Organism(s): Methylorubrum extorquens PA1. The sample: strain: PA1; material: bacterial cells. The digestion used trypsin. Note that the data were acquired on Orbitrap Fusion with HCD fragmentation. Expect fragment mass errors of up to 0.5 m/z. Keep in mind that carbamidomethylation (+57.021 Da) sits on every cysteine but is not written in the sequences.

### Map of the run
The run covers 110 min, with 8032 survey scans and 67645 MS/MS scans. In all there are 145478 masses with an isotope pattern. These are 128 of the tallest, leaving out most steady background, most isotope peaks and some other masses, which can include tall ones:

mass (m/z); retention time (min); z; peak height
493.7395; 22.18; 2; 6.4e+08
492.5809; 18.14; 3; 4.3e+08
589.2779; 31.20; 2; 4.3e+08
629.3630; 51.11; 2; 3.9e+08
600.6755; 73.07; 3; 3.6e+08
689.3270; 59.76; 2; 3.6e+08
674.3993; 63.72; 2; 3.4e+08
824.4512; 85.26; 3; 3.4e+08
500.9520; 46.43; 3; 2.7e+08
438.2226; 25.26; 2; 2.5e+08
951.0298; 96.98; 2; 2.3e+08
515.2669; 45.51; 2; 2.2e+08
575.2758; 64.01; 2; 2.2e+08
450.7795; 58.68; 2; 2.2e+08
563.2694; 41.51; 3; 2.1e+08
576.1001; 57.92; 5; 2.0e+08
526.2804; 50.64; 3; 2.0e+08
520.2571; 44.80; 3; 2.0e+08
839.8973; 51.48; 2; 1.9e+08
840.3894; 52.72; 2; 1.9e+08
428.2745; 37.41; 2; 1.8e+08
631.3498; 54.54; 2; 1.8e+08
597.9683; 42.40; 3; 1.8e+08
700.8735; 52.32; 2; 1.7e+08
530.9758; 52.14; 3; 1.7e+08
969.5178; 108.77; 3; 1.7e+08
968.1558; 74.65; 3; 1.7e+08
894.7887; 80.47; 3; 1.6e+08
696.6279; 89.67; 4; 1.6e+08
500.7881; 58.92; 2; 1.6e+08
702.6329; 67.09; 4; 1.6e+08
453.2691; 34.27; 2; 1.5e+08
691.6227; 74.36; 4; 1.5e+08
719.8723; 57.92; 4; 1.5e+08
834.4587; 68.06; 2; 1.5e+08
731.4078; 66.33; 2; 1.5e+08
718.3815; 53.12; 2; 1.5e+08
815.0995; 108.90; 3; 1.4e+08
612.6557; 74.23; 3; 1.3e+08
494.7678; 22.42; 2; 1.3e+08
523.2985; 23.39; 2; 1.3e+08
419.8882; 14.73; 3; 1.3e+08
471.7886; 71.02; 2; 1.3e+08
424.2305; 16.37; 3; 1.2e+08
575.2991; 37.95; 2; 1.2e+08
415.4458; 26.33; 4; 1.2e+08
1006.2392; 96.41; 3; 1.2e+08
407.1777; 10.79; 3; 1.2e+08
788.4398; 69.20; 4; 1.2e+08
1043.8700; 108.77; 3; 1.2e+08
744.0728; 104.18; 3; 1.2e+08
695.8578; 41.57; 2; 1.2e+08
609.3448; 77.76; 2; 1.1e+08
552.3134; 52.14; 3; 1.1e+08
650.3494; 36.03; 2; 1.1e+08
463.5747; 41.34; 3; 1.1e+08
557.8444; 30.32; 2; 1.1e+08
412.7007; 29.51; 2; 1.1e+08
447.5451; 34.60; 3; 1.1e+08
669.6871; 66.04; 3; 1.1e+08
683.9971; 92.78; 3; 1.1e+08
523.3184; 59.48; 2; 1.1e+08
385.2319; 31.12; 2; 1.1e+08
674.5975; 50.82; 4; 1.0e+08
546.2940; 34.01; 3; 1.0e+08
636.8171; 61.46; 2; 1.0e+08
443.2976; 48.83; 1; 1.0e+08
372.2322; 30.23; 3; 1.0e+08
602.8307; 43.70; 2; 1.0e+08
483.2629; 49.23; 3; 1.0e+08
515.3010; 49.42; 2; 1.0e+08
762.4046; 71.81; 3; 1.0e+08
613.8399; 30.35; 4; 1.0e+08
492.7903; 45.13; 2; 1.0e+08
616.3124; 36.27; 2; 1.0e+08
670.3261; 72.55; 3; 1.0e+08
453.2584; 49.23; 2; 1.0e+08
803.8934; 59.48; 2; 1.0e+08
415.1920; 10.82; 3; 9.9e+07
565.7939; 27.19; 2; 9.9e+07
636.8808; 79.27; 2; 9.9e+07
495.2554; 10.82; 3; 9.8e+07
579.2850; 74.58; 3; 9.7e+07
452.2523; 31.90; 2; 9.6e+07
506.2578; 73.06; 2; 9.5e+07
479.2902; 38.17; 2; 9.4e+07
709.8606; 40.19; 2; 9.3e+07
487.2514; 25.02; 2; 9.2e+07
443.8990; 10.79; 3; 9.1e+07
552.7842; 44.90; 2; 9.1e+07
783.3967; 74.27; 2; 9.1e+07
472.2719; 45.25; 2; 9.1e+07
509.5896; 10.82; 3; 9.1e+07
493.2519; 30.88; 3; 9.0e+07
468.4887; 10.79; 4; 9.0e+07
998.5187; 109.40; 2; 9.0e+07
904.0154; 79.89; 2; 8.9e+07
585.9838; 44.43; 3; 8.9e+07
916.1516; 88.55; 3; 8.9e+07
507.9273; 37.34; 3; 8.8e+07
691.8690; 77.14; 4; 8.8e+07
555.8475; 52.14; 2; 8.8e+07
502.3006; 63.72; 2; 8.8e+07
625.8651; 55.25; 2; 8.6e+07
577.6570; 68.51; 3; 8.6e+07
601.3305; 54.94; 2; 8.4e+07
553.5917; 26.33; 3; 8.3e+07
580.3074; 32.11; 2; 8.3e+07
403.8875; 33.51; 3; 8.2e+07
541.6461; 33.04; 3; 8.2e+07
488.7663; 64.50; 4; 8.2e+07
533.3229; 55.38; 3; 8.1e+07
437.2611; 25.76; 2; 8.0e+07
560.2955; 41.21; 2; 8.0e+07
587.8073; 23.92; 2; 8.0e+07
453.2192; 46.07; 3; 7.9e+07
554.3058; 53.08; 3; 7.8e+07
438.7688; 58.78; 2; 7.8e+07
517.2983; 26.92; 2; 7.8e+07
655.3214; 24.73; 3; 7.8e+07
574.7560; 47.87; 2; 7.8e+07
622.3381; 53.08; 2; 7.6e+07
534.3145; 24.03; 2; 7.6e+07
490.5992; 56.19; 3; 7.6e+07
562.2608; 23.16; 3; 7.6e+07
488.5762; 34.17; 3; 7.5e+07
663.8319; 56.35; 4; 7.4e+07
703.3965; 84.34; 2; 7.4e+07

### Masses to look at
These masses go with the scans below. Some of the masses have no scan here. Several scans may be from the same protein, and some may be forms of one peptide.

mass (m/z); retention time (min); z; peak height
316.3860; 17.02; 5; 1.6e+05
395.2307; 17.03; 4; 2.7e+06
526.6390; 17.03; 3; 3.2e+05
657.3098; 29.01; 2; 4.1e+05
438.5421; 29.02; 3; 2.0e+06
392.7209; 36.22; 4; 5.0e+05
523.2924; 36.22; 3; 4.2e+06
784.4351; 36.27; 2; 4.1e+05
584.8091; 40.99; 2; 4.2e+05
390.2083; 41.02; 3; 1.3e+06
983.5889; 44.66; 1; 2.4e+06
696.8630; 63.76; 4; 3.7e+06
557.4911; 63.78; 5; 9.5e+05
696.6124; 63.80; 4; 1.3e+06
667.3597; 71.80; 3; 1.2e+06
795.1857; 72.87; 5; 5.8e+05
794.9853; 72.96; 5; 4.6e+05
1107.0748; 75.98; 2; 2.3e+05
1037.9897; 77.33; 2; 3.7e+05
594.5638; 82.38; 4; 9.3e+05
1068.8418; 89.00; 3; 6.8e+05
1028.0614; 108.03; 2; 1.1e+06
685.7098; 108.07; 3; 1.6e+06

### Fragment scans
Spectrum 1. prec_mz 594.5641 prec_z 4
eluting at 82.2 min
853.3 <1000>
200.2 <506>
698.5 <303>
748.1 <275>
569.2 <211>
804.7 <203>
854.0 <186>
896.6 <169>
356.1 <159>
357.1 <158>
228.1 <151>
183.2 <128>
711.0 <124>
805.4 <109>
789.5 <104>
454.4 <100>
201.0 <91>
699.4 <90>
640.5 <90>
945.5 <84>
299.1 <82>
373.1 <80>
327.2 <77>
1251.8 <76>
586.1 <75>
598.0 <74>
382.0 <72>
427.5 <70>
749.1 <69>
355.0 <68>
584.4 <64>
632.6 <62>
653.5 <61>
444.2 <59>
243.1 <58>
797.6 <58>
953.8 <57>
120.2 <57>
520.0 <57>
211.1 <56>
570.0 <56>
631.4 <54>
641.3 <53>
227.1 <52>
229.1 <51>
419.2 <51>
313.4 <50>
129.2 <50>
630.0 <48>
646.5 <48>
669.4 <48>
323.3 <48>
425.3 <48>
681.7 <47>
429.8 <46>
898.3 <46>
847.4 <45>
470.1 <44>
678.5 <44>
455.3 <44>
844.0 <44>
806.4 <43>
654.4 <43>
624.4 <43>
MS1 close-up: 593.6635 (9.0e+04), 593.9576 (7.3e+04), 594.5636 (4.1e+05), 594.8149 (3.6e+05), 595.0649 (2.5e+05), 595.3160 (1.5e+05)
Ions assigned: [(454.4, "y4"), (520.0, "y9++"), (698.5, "y12++"), (748.1, "y13++"), (804.7, "y14++"), (853.3, "y15++"), (896.6, "y16++"), (228.1, "b2"), (299.1, "b3"), (356.1, "b4"), (470.1, "b5"), (669.4, "b13++"), (211.1, "b2-NH3"), (200.2, "a2"), (569.2, "y5 or y15+++"), (640.5, "y6 or y11++")]
ID: NIAGNNSPLVDLERELADLHGK - confident, 99%
From: 5-aminolevulinate synthase (hemA, A0A1P8QV92, Methylorubrum extorquens)

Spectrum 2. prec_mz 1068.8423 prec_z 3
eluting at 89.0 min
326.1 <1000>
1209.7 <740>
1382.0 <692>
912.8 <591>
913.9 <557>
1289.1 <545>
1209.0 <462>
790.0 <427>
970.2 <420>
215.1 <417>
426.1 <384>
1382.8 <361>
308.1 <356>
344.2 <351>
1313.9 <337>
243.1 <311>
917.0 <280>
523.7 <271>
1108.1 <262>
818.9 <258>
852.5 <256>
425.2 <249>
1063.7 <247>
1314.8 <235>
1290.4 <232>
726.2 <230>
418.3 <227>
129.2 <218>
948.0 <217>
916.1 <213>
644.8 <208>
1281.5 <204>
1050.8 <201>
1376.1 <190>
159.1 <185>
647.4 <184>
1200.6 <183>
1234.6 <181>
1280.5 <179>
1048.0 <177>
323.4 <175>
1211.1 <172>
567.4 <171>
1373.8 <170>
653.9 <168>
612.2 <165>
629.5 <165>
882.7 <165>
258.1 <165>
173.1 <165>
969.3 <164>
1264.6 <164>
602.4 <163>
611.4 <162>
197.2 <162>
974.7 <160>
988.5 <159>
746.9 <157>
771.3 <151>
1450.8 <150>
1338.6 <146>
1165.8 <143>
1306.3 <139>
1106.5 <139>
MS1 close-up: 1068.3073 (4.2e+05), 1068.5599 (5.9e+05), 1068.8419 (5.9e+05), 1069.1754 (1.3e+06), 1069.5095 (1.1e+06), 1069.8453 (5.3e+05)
Ions assigned: [(418.3, "y4"), (1313.9, "y13"), (1450.8, "y14"), (726.2, "y14++"), (790.0, "y15++"), (818.9, "y16++"), (912.8, "y18++"), (969.3, "y19++"), (1108.1, "y21++"), (1209.0, "y23++"), (1382.0, "y25++"), (243.1, "b2"), (344.2, "b3"), (629.5, "b5"), (611.4, "b5-H2O"), (215.1, "a2"), (771.3, "b6-H2O or y22-H2O+++"), (988.5, "y10 or y27+++"), (1050.8, "y20++ or b18-H2O++"), (159.1, "imm(W)"), (1314.8, "y13 isotope")]
ID: EITVWCSNDYLGMGQHPEVVAALTDTAAR - confident, 99%
From: 5-aminolevulinate synthase (hemA, A0A1P8QV92, Methylorubrum extorquens)

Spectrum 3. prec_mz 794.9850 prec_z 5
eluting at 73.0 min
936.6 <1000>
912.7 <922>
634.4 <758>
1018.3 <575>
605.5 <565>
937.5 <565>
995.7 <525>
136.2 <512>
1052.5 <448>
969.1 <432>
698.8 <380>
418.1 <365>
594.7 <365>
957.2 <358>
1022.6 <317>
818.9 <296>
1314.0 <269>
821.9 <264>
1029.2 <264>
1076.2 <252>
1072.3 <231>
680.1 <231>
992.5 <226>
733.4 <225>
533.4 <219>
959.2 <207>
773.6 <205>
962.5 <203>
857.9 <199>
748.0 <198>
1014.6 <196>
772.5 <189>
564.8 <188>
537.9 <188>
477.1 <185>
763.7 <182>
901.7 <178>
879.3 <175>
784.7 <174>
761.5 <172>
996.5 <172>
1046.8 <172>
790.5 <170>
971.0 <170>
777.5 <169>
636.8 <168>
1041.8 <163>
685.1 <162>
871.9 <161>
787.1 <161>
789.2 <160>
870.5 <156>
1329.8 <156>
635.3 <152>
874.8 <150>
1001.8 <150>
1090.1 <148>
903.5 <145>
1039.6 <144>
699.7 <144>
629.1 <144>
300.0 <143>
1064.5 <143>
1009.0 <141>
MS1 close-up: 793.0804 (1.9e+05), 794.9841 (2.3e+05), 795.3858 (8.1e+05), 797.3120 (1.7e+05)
Relative to scan 2, the neutral mass is about 766.38 Da heavier. Shared peaks include that scan's y4, y13, y18++ and y19++.
Ions assigned: [(418.1, "y4"), (533.4, "y5"), (634.4, "y6"), (1314.0, "y13"), (912.7, "y18++"), (969.1, "y19++"), (605.5, "b11++"), (698.8, "b12++"), (821.9, "b14++"), (936.6, "b16++"), (1018.3, "b17++"), (1329.8, "b23++"), (962.5, "b25+++"), (1041.8, "y20-H2O++"), (992.5, "b9-NH3"), (879.3, "b15++ or b8-NH3"), (136.2, "imm(Y)"), (635.3, "y6 isotope")]
ID: RPEGGNREITVWCSNDYLGMGQHPEVVAALTDTAAR - fairly confident, 90%
From: 5-aminolevulinate synthase (hemA, A0A1P8QV92, Methylorubrum extorquens)

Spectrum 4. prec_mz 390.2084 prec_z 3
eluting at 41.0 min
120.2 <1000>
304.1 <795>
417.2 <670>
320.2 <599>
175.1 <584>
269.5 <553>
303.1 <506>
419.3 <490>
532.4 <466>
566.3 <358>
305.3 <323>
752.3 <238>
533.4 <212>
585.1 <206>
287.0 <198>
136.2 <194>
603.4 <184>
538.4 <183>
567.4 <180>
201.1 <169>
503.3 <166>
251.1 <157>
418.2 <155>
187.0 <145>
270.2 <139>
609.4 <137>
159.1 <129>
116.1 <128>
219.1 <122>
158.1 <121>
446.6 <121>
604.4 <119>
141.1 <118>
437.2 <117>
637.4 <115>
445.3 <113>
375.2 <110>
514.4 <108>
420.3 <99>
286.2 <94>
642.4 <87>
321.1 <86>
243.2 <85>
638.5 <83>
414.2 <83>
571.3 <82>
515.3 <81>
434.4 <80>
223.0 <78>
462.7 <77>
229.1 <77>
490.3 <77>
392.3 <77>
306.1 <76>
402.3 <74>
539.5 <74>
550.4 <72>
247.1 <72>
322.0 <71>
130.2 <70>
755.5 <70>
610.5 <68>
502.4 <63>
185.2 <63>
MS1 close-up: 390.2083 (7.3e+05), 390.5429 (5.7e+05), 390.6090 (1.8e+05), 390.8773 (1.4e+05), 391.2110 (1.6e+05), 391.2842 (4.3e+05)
Ions assigned: [(175.1, "y1"), (304.1, "y2"), (417.2, "y3"), (532.4, "y4"), (603.4, "y5"), (503.3, "y8++"), (320.2, "b2"), (419.3, "b3"), (566.3, "b4"), (637.4, "b5"), (752.3, "b6"), (158.1, "y1-NH3"), (286.2, "y2-H2O"), (303.1, "b2-NH3"), (402.3, "b3-NH3"), (120.2, "imm(F)"), (418.2, "y3 isotope"), (420.3, "b3 isotope"), (533.4, "y4 isotope"), (567.4, "b4 isotope")]
ID: YRVFADIER - confident, 99%
From: 5-aminolevulinate synthase (hemA, A0A1P8QV92, Methylorubrum extorquens)

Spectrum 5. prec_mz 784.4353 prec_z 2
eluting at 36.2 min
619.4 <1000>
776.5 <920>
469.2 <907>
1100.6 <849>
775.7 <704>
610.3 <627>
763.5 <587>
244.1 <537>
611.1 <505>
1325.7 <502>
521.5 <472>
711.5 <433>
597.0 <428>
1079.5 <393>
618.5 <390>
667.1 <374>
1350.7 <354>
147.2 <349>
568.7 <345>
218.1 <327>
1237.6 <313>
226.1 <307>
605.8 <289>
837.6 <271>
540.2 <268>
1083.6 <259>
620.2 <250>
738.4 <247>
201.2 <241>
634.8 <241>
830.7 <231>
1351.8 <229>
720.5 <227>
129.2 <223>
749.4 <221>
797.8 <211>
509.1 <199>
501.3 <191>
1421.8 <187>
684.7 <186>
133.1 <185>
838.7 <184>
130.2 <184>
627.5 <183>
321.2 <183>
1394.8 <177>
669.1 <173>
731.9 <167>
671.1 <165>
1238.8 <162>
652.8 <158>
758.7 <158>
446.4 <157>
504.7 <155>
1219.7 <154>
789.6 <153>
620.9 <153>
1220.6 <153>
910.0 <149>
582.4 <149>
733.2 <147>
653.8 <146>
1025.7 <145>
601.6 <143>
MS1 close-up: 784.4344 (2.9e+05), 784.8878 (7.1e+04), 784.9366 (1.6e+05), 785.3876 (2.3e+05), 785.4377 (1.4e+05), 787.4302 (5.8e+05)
Ions assigned: [(147.2, "y1"), (218.1, "y2"), (618.5, "y6"), (830.7, "y8"), (738.4, "b6"), (837.6, "b7"), (1079.5, "b9"), (540.2, "b9++"), (568.7, "b10++"), (1237.6, "b11"), (619.4, "b11++"), (1350.7, "b12"), (1421.8, "b13"), (711.5, "b13++"), (129.2, "y1-H2O"), (201.2, "y2-NH3"), (720.5, "b6-H2O"), (1219.7, "b11-H2O"), (775.7, "prec-H2O++"), (838.7, "b7 isotope"), (1238.8, "b11 isotope"), (1351.8, "b12 isotope")]
ID: VMHRVDVIEGTLAK - confident, 99%
From: 5-aminolevulinate synthase (hemA, A0A1P8QV92, Methylorubrum extorquens)

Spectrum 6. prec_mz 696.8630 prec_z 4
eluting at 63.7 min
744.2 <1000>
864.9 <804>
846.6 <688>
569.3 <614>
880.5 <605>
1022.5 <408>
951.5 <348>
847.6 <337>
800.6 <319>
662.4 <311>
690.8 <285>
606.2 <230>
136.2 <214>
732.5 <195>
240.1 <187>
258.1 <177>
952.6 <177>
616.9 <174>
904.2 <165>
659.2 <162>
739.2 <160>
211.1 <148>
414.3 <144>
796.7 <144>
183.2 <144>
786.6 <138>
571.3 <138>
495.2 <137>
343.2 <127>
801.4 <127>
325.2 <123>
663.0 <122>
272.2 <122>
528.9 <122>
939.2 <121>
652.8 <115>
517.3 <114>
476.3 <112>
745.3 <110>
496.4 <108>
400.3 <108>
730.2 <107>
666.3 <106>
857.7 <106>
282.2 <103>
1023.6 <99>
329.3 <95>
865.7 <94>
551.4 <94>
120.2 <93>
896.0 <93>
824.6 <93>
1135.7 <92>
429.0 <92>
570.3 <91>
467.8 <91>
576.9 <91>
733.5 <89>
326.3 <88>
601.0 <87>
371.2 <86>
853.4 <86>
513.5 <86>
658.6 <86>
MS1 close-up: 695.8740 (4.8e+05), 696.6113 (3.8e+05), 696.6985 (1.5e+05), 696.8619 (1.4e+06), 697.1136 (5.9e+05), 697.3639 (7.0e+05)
Ions assigned: [(272.2, "y2"), (371.2, "y3"), (569.3, "y5"), (732.5, "y6"), (846.6, "y7"), (528.9, "y9++"), (857.7, "y21+++"), (329.3, "b4"), (606.2, "b11++"), (662.4, "b12++"), (744.2, "b13++"), (800.6, "b14++"), (864.9, "b15++"), (551.4, "y5-H2O or a6"), (136.2, "imm(Y)"), (570.3, "y5 isotope"), (733.5, "y6 isotope"), (847.6, "y7 isotope")]
ID: AAADHLLEHHDIYIQPINYPTVPR at M+1 - confident, 98%
From: 5-aminolevulinate synthase (hemA, A0A1P8QV92, Methylorubrum extorquens)

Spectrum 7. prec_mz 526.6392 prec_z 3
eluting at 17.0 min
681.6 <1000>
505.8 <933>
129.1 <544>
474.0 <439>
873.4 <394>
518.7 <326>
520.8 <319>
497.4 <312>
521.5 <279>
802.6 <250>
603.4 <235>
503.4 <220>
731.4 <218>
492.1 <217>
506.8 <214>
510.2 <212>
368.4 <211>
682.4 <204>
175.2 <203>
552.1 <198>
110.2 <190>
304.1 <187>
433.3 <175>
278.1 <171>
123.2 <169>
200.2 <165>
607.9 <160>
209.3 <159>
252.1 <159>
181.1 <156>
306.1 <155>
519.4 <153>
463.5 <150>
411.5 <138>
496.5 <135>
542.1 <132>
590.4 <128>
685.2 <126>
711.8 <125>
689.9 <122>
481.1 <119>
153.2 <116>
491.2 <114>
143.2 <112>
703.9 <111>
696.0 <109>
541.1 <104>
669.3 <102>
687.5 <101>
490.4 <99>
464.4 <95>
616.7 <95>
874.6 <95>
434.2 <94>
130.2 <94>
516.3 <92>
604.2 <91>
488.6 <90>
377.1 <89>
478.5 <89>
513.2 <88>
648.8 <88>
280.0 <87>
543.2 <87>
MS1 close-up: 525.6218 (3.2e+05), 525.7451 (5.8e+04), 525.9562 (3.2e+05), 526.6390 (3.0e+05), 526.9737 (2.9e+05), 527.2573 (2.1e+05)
Ions assigned: [(175.2, "y1"), (497.4, "y5"), (474.0, "y9++"), (552.1, "y10++"), (689.9, "y12++"), (200.2, "b2"), (463.5, "b8++"), (520.8, "prec-H2O+++")]
ID: AKFERPPVRPAGPR - fairly confident, 85%
From: 5-aminolevulinate synthase (hemA, A0A1P8QV92, Methylorubrum extorquens)

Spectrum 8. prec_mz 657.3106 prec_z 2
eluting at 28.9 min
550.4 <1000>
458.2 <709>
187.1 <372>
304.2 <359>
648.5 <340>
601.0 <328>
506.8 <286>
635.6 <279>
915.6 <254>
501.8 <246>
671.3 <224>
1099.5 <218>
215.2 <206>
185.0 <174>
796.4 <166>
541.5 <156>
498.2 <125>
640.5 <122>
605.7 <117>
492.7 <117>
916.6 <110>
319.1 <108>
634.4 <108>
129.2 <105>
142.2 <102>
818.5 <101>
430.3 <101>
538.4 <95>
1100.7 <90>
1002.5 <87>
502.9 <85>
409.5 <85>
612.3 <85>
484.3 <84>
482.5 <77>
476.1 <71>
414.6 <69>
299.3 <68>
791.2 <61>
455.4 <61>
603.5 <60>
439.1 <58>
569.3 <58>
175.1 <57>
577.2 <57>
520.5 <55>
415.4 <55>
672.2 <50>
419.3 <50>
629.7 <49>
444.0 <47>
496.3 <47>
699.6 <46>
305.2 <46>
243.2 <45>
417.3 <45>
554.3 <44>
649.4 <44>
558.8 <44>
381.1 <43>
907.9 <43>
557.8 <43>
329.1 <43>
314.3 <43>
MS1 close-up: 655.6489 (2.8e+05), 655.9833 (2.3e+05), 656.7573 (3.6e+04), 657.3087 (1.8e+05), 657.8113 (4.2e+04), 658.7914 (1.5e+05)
Ions assigned: [(175.1, "y1"), (304.2, "y2"), (419.3, "y3"), (671.3, "y5"), (818.5, "y6"), (915.6, "y7"), (458.2, "y7++"), (1002.5, "y8"), (501.8, "y8++"), (1099.5, "y9"), (550.4, "y9++"), (601.0, "y10++"), (215.2, "b2"), (496.3, "b5"), (187.1, "a2"), (648.5, "prec-H2O++"), (672.2, "y5 isotope"), (916.6, "y7 isotope"), (1100.7, "y9 isotope")]
ID: ITPSPFHDDER - confident, 99%
From: 5-aminolevulinate synthase (hemA, A0A1P8QV92, Methylorubrum extorquens)

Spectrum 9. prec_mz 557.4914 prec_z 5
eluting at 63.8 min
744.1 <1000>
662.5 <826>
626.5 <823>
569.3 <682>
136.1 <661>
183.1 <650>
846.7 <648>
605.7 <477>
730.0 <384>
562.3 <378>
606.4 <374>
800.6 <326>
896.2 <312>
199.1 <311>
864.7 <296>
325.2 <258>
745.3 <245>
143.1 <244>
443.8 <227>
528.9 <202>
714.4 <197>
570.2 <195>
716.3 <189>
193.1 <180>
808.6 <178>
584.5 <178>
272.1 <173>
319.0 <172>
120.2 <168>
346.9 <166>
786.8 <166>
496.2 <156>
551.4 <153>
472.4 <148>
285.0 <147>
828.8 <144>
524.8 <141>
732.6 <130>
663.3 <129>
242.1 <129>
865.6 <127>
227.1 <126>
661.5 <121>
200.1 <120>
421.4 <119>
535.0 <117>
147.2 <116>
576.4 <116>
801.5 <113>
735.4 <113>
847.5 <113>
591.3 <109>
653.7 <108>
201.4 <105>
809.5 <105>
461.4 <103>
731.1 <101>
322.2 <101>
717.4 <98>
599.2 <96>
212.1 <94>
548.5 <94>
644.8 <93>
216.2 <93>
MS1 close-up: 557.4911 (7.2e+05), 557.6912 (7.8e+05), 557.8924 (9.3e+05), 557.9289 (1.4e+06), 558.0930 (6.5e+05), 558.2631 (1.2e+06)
Ions assigned: [(272.1, "y2"), (472.4, "y4"), (569.3, "y5"), (732.6, "y6"), (846.7, "y7"), (143.1, "b2"), (346.9, "b7++"), (548.5, "b10++"), (605.7, "b11++"), (662.5, "b12++"), (744.1, "b13++"), (800.6, "b14++"), (864.7, "b15++"), (714.4, "y6-H2O"), (136.1, "imm(Y)"), (570.2, "y5 isotope"), (847.5, "y7 isotope")]
ID: AAADHLLEHHDIYIQPINYPTVPR - confident, 99%
From: 5-aminolevulinate synthase (hemA, A0A1P8QV92, Methylorubrum extorquens)

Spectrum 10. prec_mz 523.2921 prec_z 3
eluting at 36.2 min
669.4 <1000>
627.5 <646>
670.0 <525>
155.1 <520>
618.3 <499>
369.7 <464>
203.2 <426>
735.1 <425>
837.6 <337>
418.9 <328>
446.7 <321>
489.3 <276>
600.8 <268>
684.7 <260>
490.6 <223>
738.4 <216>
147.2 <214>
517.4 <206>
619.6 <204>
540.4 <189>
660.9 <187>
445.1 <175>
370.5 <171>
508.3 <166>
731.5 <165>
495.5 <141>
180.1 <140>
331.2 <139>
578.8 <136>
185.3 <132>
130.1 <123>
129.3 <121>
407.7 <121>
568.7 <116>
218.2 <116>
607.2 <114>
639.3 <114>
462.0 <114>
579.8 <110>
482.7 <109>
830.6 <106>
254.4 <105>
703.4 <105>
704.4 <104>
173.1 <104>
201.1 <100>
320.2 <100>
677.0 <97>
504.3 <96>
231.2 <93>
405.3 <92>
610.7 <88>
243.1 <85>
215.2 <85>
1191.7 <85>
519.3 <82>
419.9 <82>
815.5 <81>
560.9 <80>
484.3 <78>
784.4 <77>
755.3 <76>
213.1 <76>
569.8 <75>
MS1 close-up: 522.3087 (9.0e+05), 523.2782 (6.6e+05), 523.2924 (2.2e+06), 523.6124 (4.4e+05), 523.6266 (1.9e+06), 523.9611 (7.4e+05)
Same neutral mass as scan 5, in a different charge state and at about the same time. Shared peaks include that scan's b6, b7, b9++, y1, y2, y6 and y8.
Ions assigned: [(147.2, "y1"), (218.2, "y2"), (331.2, "y3"), (489.3, "y5"), (618.3, "y6"), (731.5, "y7"), (830.6, "y8"), (600.8, "y11++"), (669.4, "y12++"), (446.7, "y12+++"), (735.1, "y13++"), (231.2, "b2"), (738.4, "b6"), (369.7, "b6++"), (837.6, "b7"), (540.4, "b9++"), (130.1, "y1-NH3"), (201.1, "y2-NH3"), (484.3, "y13-H2O+++"), (213.1, "b2-H2O"), (203.2, "a2"), (517.4, "prec-H2O+++")]
ID: VMHRVDVIEGTLAK - confident, 99%
From: 5-aminolevulinate synthase (hemA, A0A1P8QV92, Methylorubrum extorquens)

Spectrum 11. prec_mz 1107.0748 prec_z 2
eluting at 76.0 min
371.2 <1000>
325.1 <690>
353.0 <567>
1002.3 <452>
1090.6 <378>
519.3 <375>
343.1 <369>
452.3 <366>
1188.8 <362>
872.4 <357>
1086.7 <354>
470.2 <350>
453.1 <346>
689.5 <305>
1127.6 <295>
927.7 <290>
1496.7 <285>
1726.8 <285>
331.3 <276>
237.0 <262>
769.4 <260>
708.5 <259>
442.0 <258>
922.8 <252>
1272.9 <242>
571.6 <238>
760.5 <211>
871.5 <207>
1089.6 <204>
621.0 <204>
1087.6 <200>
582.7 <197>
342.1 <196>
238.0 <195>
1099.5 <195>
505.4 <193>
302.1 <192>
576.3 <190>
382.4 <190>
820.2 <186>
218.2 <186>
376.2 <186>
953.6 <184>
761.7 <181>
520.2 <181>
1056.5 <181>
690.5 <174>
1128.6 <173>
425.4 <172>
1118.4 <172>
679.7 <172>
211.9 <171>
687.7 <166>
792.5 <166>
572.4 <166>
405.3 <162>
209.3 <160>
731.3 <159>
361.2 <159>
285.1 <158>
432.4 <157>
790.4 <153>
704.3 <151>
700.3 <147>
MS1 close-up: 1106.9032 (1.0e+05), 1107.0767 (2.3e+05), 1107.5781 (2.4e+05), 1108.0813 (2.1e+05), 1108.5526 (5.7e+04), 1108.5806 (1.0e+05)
Ions assigned: [(218.2, "y2"), (331.3, "y3"), (432.4, "y4"), (519.3, "y5"), (689.5, "y7"), (760.5, "y8"), (1089.6, "y11"), (1188.8, "y12"), (872.4, "y17++"), (371.2, "b4"), (470.2, "b5"), (871.5, "y9-NH3"), (1726.8, "y17-NH3"), (452.3, "b5-H2O"), (700.3, "b7-H2O"), (343.1, "a4"), (690.5, "y7 isotope")]
ID: EAGLVFTSGYVSNQAGISTIAK - confident, 99%
From: 5-aminolevulinate synthase (hemA, A0A1P8QV92, Methylorubrum extorquens)

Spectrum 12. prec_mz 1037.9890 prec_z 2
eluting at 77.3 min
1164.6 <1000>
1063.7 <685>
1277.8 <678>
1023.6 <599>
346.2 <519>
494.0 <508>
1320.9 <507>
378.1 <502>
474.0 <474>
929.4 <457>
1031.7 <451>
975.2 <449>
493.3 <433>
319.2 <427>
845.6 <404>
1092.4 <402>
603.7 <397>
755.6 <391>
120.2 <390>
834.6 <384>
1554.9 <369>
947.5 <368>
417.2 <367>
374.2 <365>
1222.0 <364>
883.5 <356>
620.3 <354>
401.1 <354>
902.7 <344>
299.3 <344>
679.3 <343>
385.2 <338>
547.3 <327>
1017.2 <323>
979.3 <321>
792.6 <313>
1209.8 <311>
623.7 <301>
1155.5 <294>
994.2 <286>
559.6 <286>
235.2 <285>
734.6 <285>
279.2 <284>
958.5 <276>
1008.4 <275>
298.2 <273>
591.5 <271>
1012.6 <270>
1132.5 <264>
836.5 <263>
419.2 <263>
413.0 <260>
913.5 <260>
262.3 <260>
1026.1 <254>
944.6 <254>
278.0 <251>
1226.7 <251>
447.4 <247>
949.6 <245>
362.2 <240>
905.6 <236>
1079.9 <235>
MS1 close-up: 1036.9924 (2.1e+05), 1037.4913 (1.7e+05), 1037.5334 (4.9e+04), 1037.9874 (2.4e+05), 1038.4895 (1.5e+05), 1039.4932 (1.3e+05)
Ions assigned: [(620.3, "y5"), (834.6, "y7"), (905.6, "y8"), (1063.7, "y10"), (1164.6, "y11"), (1277.8, "y12"), (1554.9, "y15"), (262.3, "b3"), (1012.6, "b10"), (493.3, "a5"), (883.5, "a9"), (120.2, "imm(F)")]
ID: GFGCVGGYITGTATLCDAVR - fairly confident, 90%
From: 5-aminolevulinate synthase (hemA, A0A1P8QV92, Methylorubrum extorquens)

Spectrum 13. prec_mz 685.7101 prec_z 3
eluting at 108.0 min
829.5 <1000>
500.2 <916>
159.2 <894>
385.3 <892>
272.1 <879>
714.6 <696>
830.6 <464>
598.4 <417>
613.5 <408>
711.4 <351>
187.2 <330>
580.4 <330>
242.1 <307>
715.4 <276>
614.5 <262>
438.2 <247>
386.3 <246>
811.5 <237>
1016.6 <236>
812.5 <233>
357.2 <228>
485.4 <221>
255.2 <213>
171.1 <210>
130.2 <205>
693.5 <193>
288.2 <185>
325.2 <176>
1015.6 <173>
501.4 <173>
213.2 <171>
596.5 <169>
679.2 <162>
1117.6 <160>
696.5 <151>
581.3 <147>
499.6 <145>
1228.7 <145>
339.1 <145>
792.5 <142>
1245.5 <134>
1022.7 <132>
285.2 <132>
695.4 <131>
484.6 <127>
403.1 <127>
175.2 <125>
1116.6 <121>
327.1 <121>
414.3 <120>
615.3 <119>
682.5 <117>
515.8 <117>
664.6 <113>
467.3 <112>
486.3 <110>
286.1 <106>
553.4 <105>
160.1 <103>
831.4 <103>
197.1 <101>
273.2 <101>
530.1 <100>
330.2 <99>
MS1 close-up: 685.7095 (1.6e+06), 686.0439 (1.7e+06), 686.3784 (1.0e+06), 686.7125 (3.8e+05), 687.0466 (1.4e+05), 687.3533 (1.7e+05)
Ions assigned: [(175.2, "y1"), (272.1, "y2"), (385.3, "y3"), (500.2, "y4"), (613.5, "y5"), (714.6, "y6"), (829.5, "y7"), (1015.6, "y8"), (1116.6, "y9"), (1245.5, "y10"), (171.1, "b2"), (242.1, "b3"), (598.4, "b7"), (711.4, "b8"), (255.2, "y2-NH3"), (696.5, "y6-H2O"), (811.5, "y7-H2O"), (580.4, "b7-H2O"), (693.5, "b8-H2O"), (159.2, "imm(W)"), (386.3, "y3 isotope"), (501.4, "y4 isotope"), (581.3, "b7-H2O isotope"), (715.4, "y6 isotope"), (830.6, "y7 isotope")]
ID: IGALTAALVETWDTLDLPR - confident, 99%
From: 5-aminolevulinate synthase (hemA, A0A1P8QV92, Methylorubrum extorquens)

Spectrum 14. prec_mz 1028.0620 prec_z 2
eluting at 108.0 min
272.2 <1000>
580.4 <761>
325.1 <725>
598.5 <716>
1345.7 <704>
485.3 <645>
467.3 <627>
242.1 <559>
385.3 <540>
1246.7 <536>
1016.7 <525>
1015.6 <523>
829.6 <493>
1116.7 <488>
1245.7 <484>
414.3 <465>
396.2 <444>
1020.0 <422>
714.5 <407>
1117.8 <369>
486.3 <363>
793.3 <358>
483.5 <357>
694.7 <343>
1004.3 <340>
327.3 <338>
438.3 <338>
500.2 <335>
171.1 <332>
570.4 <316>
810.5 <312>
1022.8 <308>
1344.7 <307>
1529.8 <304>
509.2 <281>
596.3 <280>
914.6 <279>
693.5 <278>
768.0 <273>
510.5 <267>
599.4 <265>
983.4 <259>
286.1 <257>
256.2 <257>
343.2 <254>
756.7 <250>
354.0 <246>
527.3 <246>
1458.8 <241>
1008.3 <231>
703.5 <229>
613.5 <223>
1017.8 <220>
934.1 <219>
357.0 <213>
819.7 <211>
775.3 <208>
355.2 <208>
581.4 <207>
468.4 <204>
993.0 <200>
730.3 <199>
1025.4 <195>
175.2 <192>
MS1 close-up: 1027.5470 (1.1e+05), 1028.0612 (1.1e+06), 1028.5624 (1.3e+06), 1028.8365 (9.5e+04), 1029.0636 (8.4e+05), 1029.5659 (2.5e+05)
Same neutral mass as scan 13, in a different charge state and at about the same time. Recurring here: that scan's y2, y3, y5, y6, y7, y8, y9 and y10.
Ions assigned: [(175.2, "y1"), (272.2, "y2"), (385.3, "y3"), (613.5, "y5"), (714.5, "y6"), (829.6, "y7"), (1015.6, "y8"), (1116.7, "y9"), (1245.7, "y10"), (1344.7, "y11"), (171.1, "b2"), (242.1, "b3"), (527.3, "b6"), (598.5, "b7"), (810.5, "b9"), (934.1, "y17-H2O++"), (438.3, "b5-H2O"), (580.4, "b7-H2O"), (693.5, "b8-H2O"), (581.4, "b7-H2O isotope"), (599.4, "b7 isotope"), (1117.8, "y9 isotope")]
ID: IGALTAALVETWDTLDLPR - confident, 99%
From: 5-aminolevulinate synthase (hemA, A0A1P8QV92, Methylorubrum extorquens)

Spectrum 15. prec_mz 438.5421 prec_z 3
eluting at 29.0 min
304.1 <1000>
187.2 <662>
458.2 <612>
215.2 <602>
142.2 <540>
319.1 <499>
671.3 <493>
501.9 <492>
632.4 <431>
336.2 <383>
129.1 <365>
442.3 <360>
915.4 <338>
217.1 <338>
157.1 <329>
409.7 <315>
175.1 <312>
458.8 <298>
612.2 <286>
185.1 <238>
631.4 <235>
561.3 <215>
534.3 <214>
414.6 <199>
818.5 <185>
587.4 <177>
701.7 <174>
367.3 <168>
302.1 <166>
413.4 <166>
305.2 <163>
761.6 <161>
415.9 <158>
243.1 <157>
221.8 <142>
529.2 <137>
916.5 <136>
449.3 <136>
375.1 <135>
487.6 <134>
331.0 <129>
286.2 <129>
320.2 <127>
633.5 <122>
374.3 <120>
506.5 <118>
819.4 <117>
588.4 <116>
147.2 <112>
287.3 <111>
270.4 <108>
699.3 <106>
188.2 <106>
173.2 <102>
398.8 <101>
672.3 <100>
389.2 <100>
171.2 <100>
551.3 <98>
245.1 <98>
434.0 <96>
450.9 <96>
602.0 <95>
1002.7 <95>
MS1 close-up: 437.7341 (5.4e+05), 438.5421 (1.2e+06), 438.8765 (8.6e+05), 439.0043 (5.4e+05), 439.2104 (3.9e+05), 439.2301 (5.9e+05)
Same neutral mass as scan 8, in a different charge state and at about the same time. Shared peaks include scan 8's b2, y1, y2, y5, y6, y7, y7++ and y8++.
Ions assigned: [(175.1, "y1"), (304.1, "y2"), (534.3, "y4"), (671.3, "y5"), (336.2, "y5++"), (818.5, "y6"), (409.7, "y6++"), (915.4, "y7"), (458.2, "y7++"), (501.9, "y8++"), (215.2, "b2"), (157.1, "y1-H2O"), (286.2, "y2-H2O"), (561.3, "b10-H2O++"), (187.2, "a2"), (672.3, "y5 isotope"), (819.4, "y6 isotope"), (916.5, "y7 isotope")]
ID: ITPSPFHDDER - confident, 99%
From: 5-aminolevulinate synthase (hemA, A0A1P8QV92, Methylorubrum extorquens)

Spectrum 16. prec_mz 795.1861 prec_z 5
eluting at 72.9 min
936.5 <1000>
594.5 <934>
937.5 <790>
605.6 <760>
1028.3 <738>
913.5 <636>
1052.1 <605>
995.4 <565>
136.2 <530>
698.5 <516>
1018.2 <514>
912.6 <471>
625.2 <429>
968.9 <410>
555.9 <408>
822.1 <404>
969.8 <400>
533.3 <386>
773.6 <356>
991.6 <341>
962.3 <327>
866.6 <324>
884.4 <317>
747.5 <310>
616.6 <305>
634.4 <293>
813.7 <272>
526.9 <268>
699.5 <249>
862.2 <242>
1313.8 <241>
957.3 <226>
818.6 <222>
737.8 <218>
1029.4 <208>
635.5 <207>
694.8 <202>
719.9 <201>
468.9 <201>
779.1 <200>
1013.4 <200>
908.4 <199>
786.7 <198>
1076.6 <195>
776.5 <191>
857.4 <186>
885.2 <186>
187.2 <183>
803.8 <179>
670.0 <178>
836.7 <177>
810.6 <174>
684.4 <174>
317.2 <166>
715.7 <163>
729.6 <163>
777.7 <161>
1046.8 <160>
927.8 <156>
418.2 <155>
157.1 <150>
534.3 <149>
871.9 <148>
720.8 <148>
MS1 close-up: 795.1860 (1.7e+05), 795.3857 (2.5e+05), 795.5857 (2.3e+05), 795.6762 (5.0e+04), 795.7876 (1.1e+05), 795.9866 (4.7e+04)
Ions assigned: [(317.2, "y3"), (418.2, "y4"), (533.3, "y5"), (634.4, "y6"), (747.5, "y7"), (1313.8, "y13"), (912.6, "y18++"), (968.9, "y19++"), (555.9, "b10++"), (605.6, "b11++"), (698.5, "b12++"), (822.1, "b14++"), (936.5, "b16++"), (1018.2, "b17++"), (962.3, "b25+++"), (995.4, "b26+++"), (1028.3, "b27+++"), (1052.1, "b28+++"), (157.1, "y1-H2O"), (991.6, "b9-H2O"), (818.6, "y8 or y16++"), (136.2, "imm(Y)"), (534.3, "y5 isotope")]
ID: RPEGGNREITVWCSNDYLGMGQHPEVVAALTDTAAR at M+1 - confident, 99%
From: 5-aminolevulinate synthase (hemA, A0A1P8QV92, Methylorubrum extorquens)

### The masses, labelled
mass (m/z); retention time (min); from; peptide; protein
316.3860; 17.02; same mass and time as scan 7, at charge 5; AKFERPPVRPAGPR; hemA
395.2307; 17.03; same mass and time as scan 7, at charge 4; AKFERPPVRPAGPR; hemA
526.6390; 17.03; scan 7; AKFERPPVRPAGPR; hemA
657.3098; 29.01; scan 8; ITPSPFHDDER; hemA
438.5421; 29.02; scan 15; ITPSPFHDDER; hemA
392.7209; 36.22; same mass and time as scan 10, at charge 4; VMHRVDVIEGTLAK; hemA
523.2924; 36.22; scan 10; VMHRVDVIEGTLAK; hemA
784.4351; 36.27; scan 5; VMHRVDVIEGTLAK; hemA
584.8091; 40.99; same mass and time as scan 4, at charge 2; YRVFADIER; hemA
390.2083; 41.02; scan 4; YRVFADIER; hemA
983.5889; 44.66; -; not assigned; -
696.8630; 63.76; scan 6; AAADHLLEHHDIYIQPINYPTVPR at M+1; hemA
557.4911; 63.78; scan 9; AAADHLLEHHDIYIQPINYPTVPR; hemA
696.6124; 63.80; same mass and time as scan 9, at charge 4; AAADHLLEHHDIYIQPINYPTVPR; hemA
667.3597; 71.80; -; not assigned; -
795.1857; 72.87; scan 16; RPEGGNREITVWCSNDYLGMGQHPEVVAALTDTAAR at M+1; hemA
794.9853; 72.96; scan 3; RPEGGNREITVWCSNDYLGMGQHPEVVAALTDTAAR; hemA
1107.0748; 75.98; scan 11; EAGLVFTSGYVSNQAGISTIAK; hemA
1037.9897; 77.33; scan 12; GFGCVGGYITGTATLCDAVR; hemA
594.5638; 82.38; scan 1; NIAGNNSPLVDLERELADLHGK; hemA
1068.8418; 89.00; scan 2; EITVWCSNDYLGMGQHPEVVAALTDTAAR; hemA
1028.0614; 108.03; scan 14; IGALTAALVETWDTLDLPR; hemA
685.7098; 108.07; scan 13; IGALTAALVETWDTLDLPR; hemA

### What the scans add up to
- Scans 1, 2, 3, 4, 5, 6, 7, 8, 9, 10, 11, 12, 13, 14, 15 and 16: 11 peptides of 5-aminolevulinate synthase (hemA, A0A1P8QV92, Methylorubrum extorquens). These scans cover residues 38-51, 71-79, 91-126, 136-179, 285-318, 393-416 and 423-452 of its 462 residues.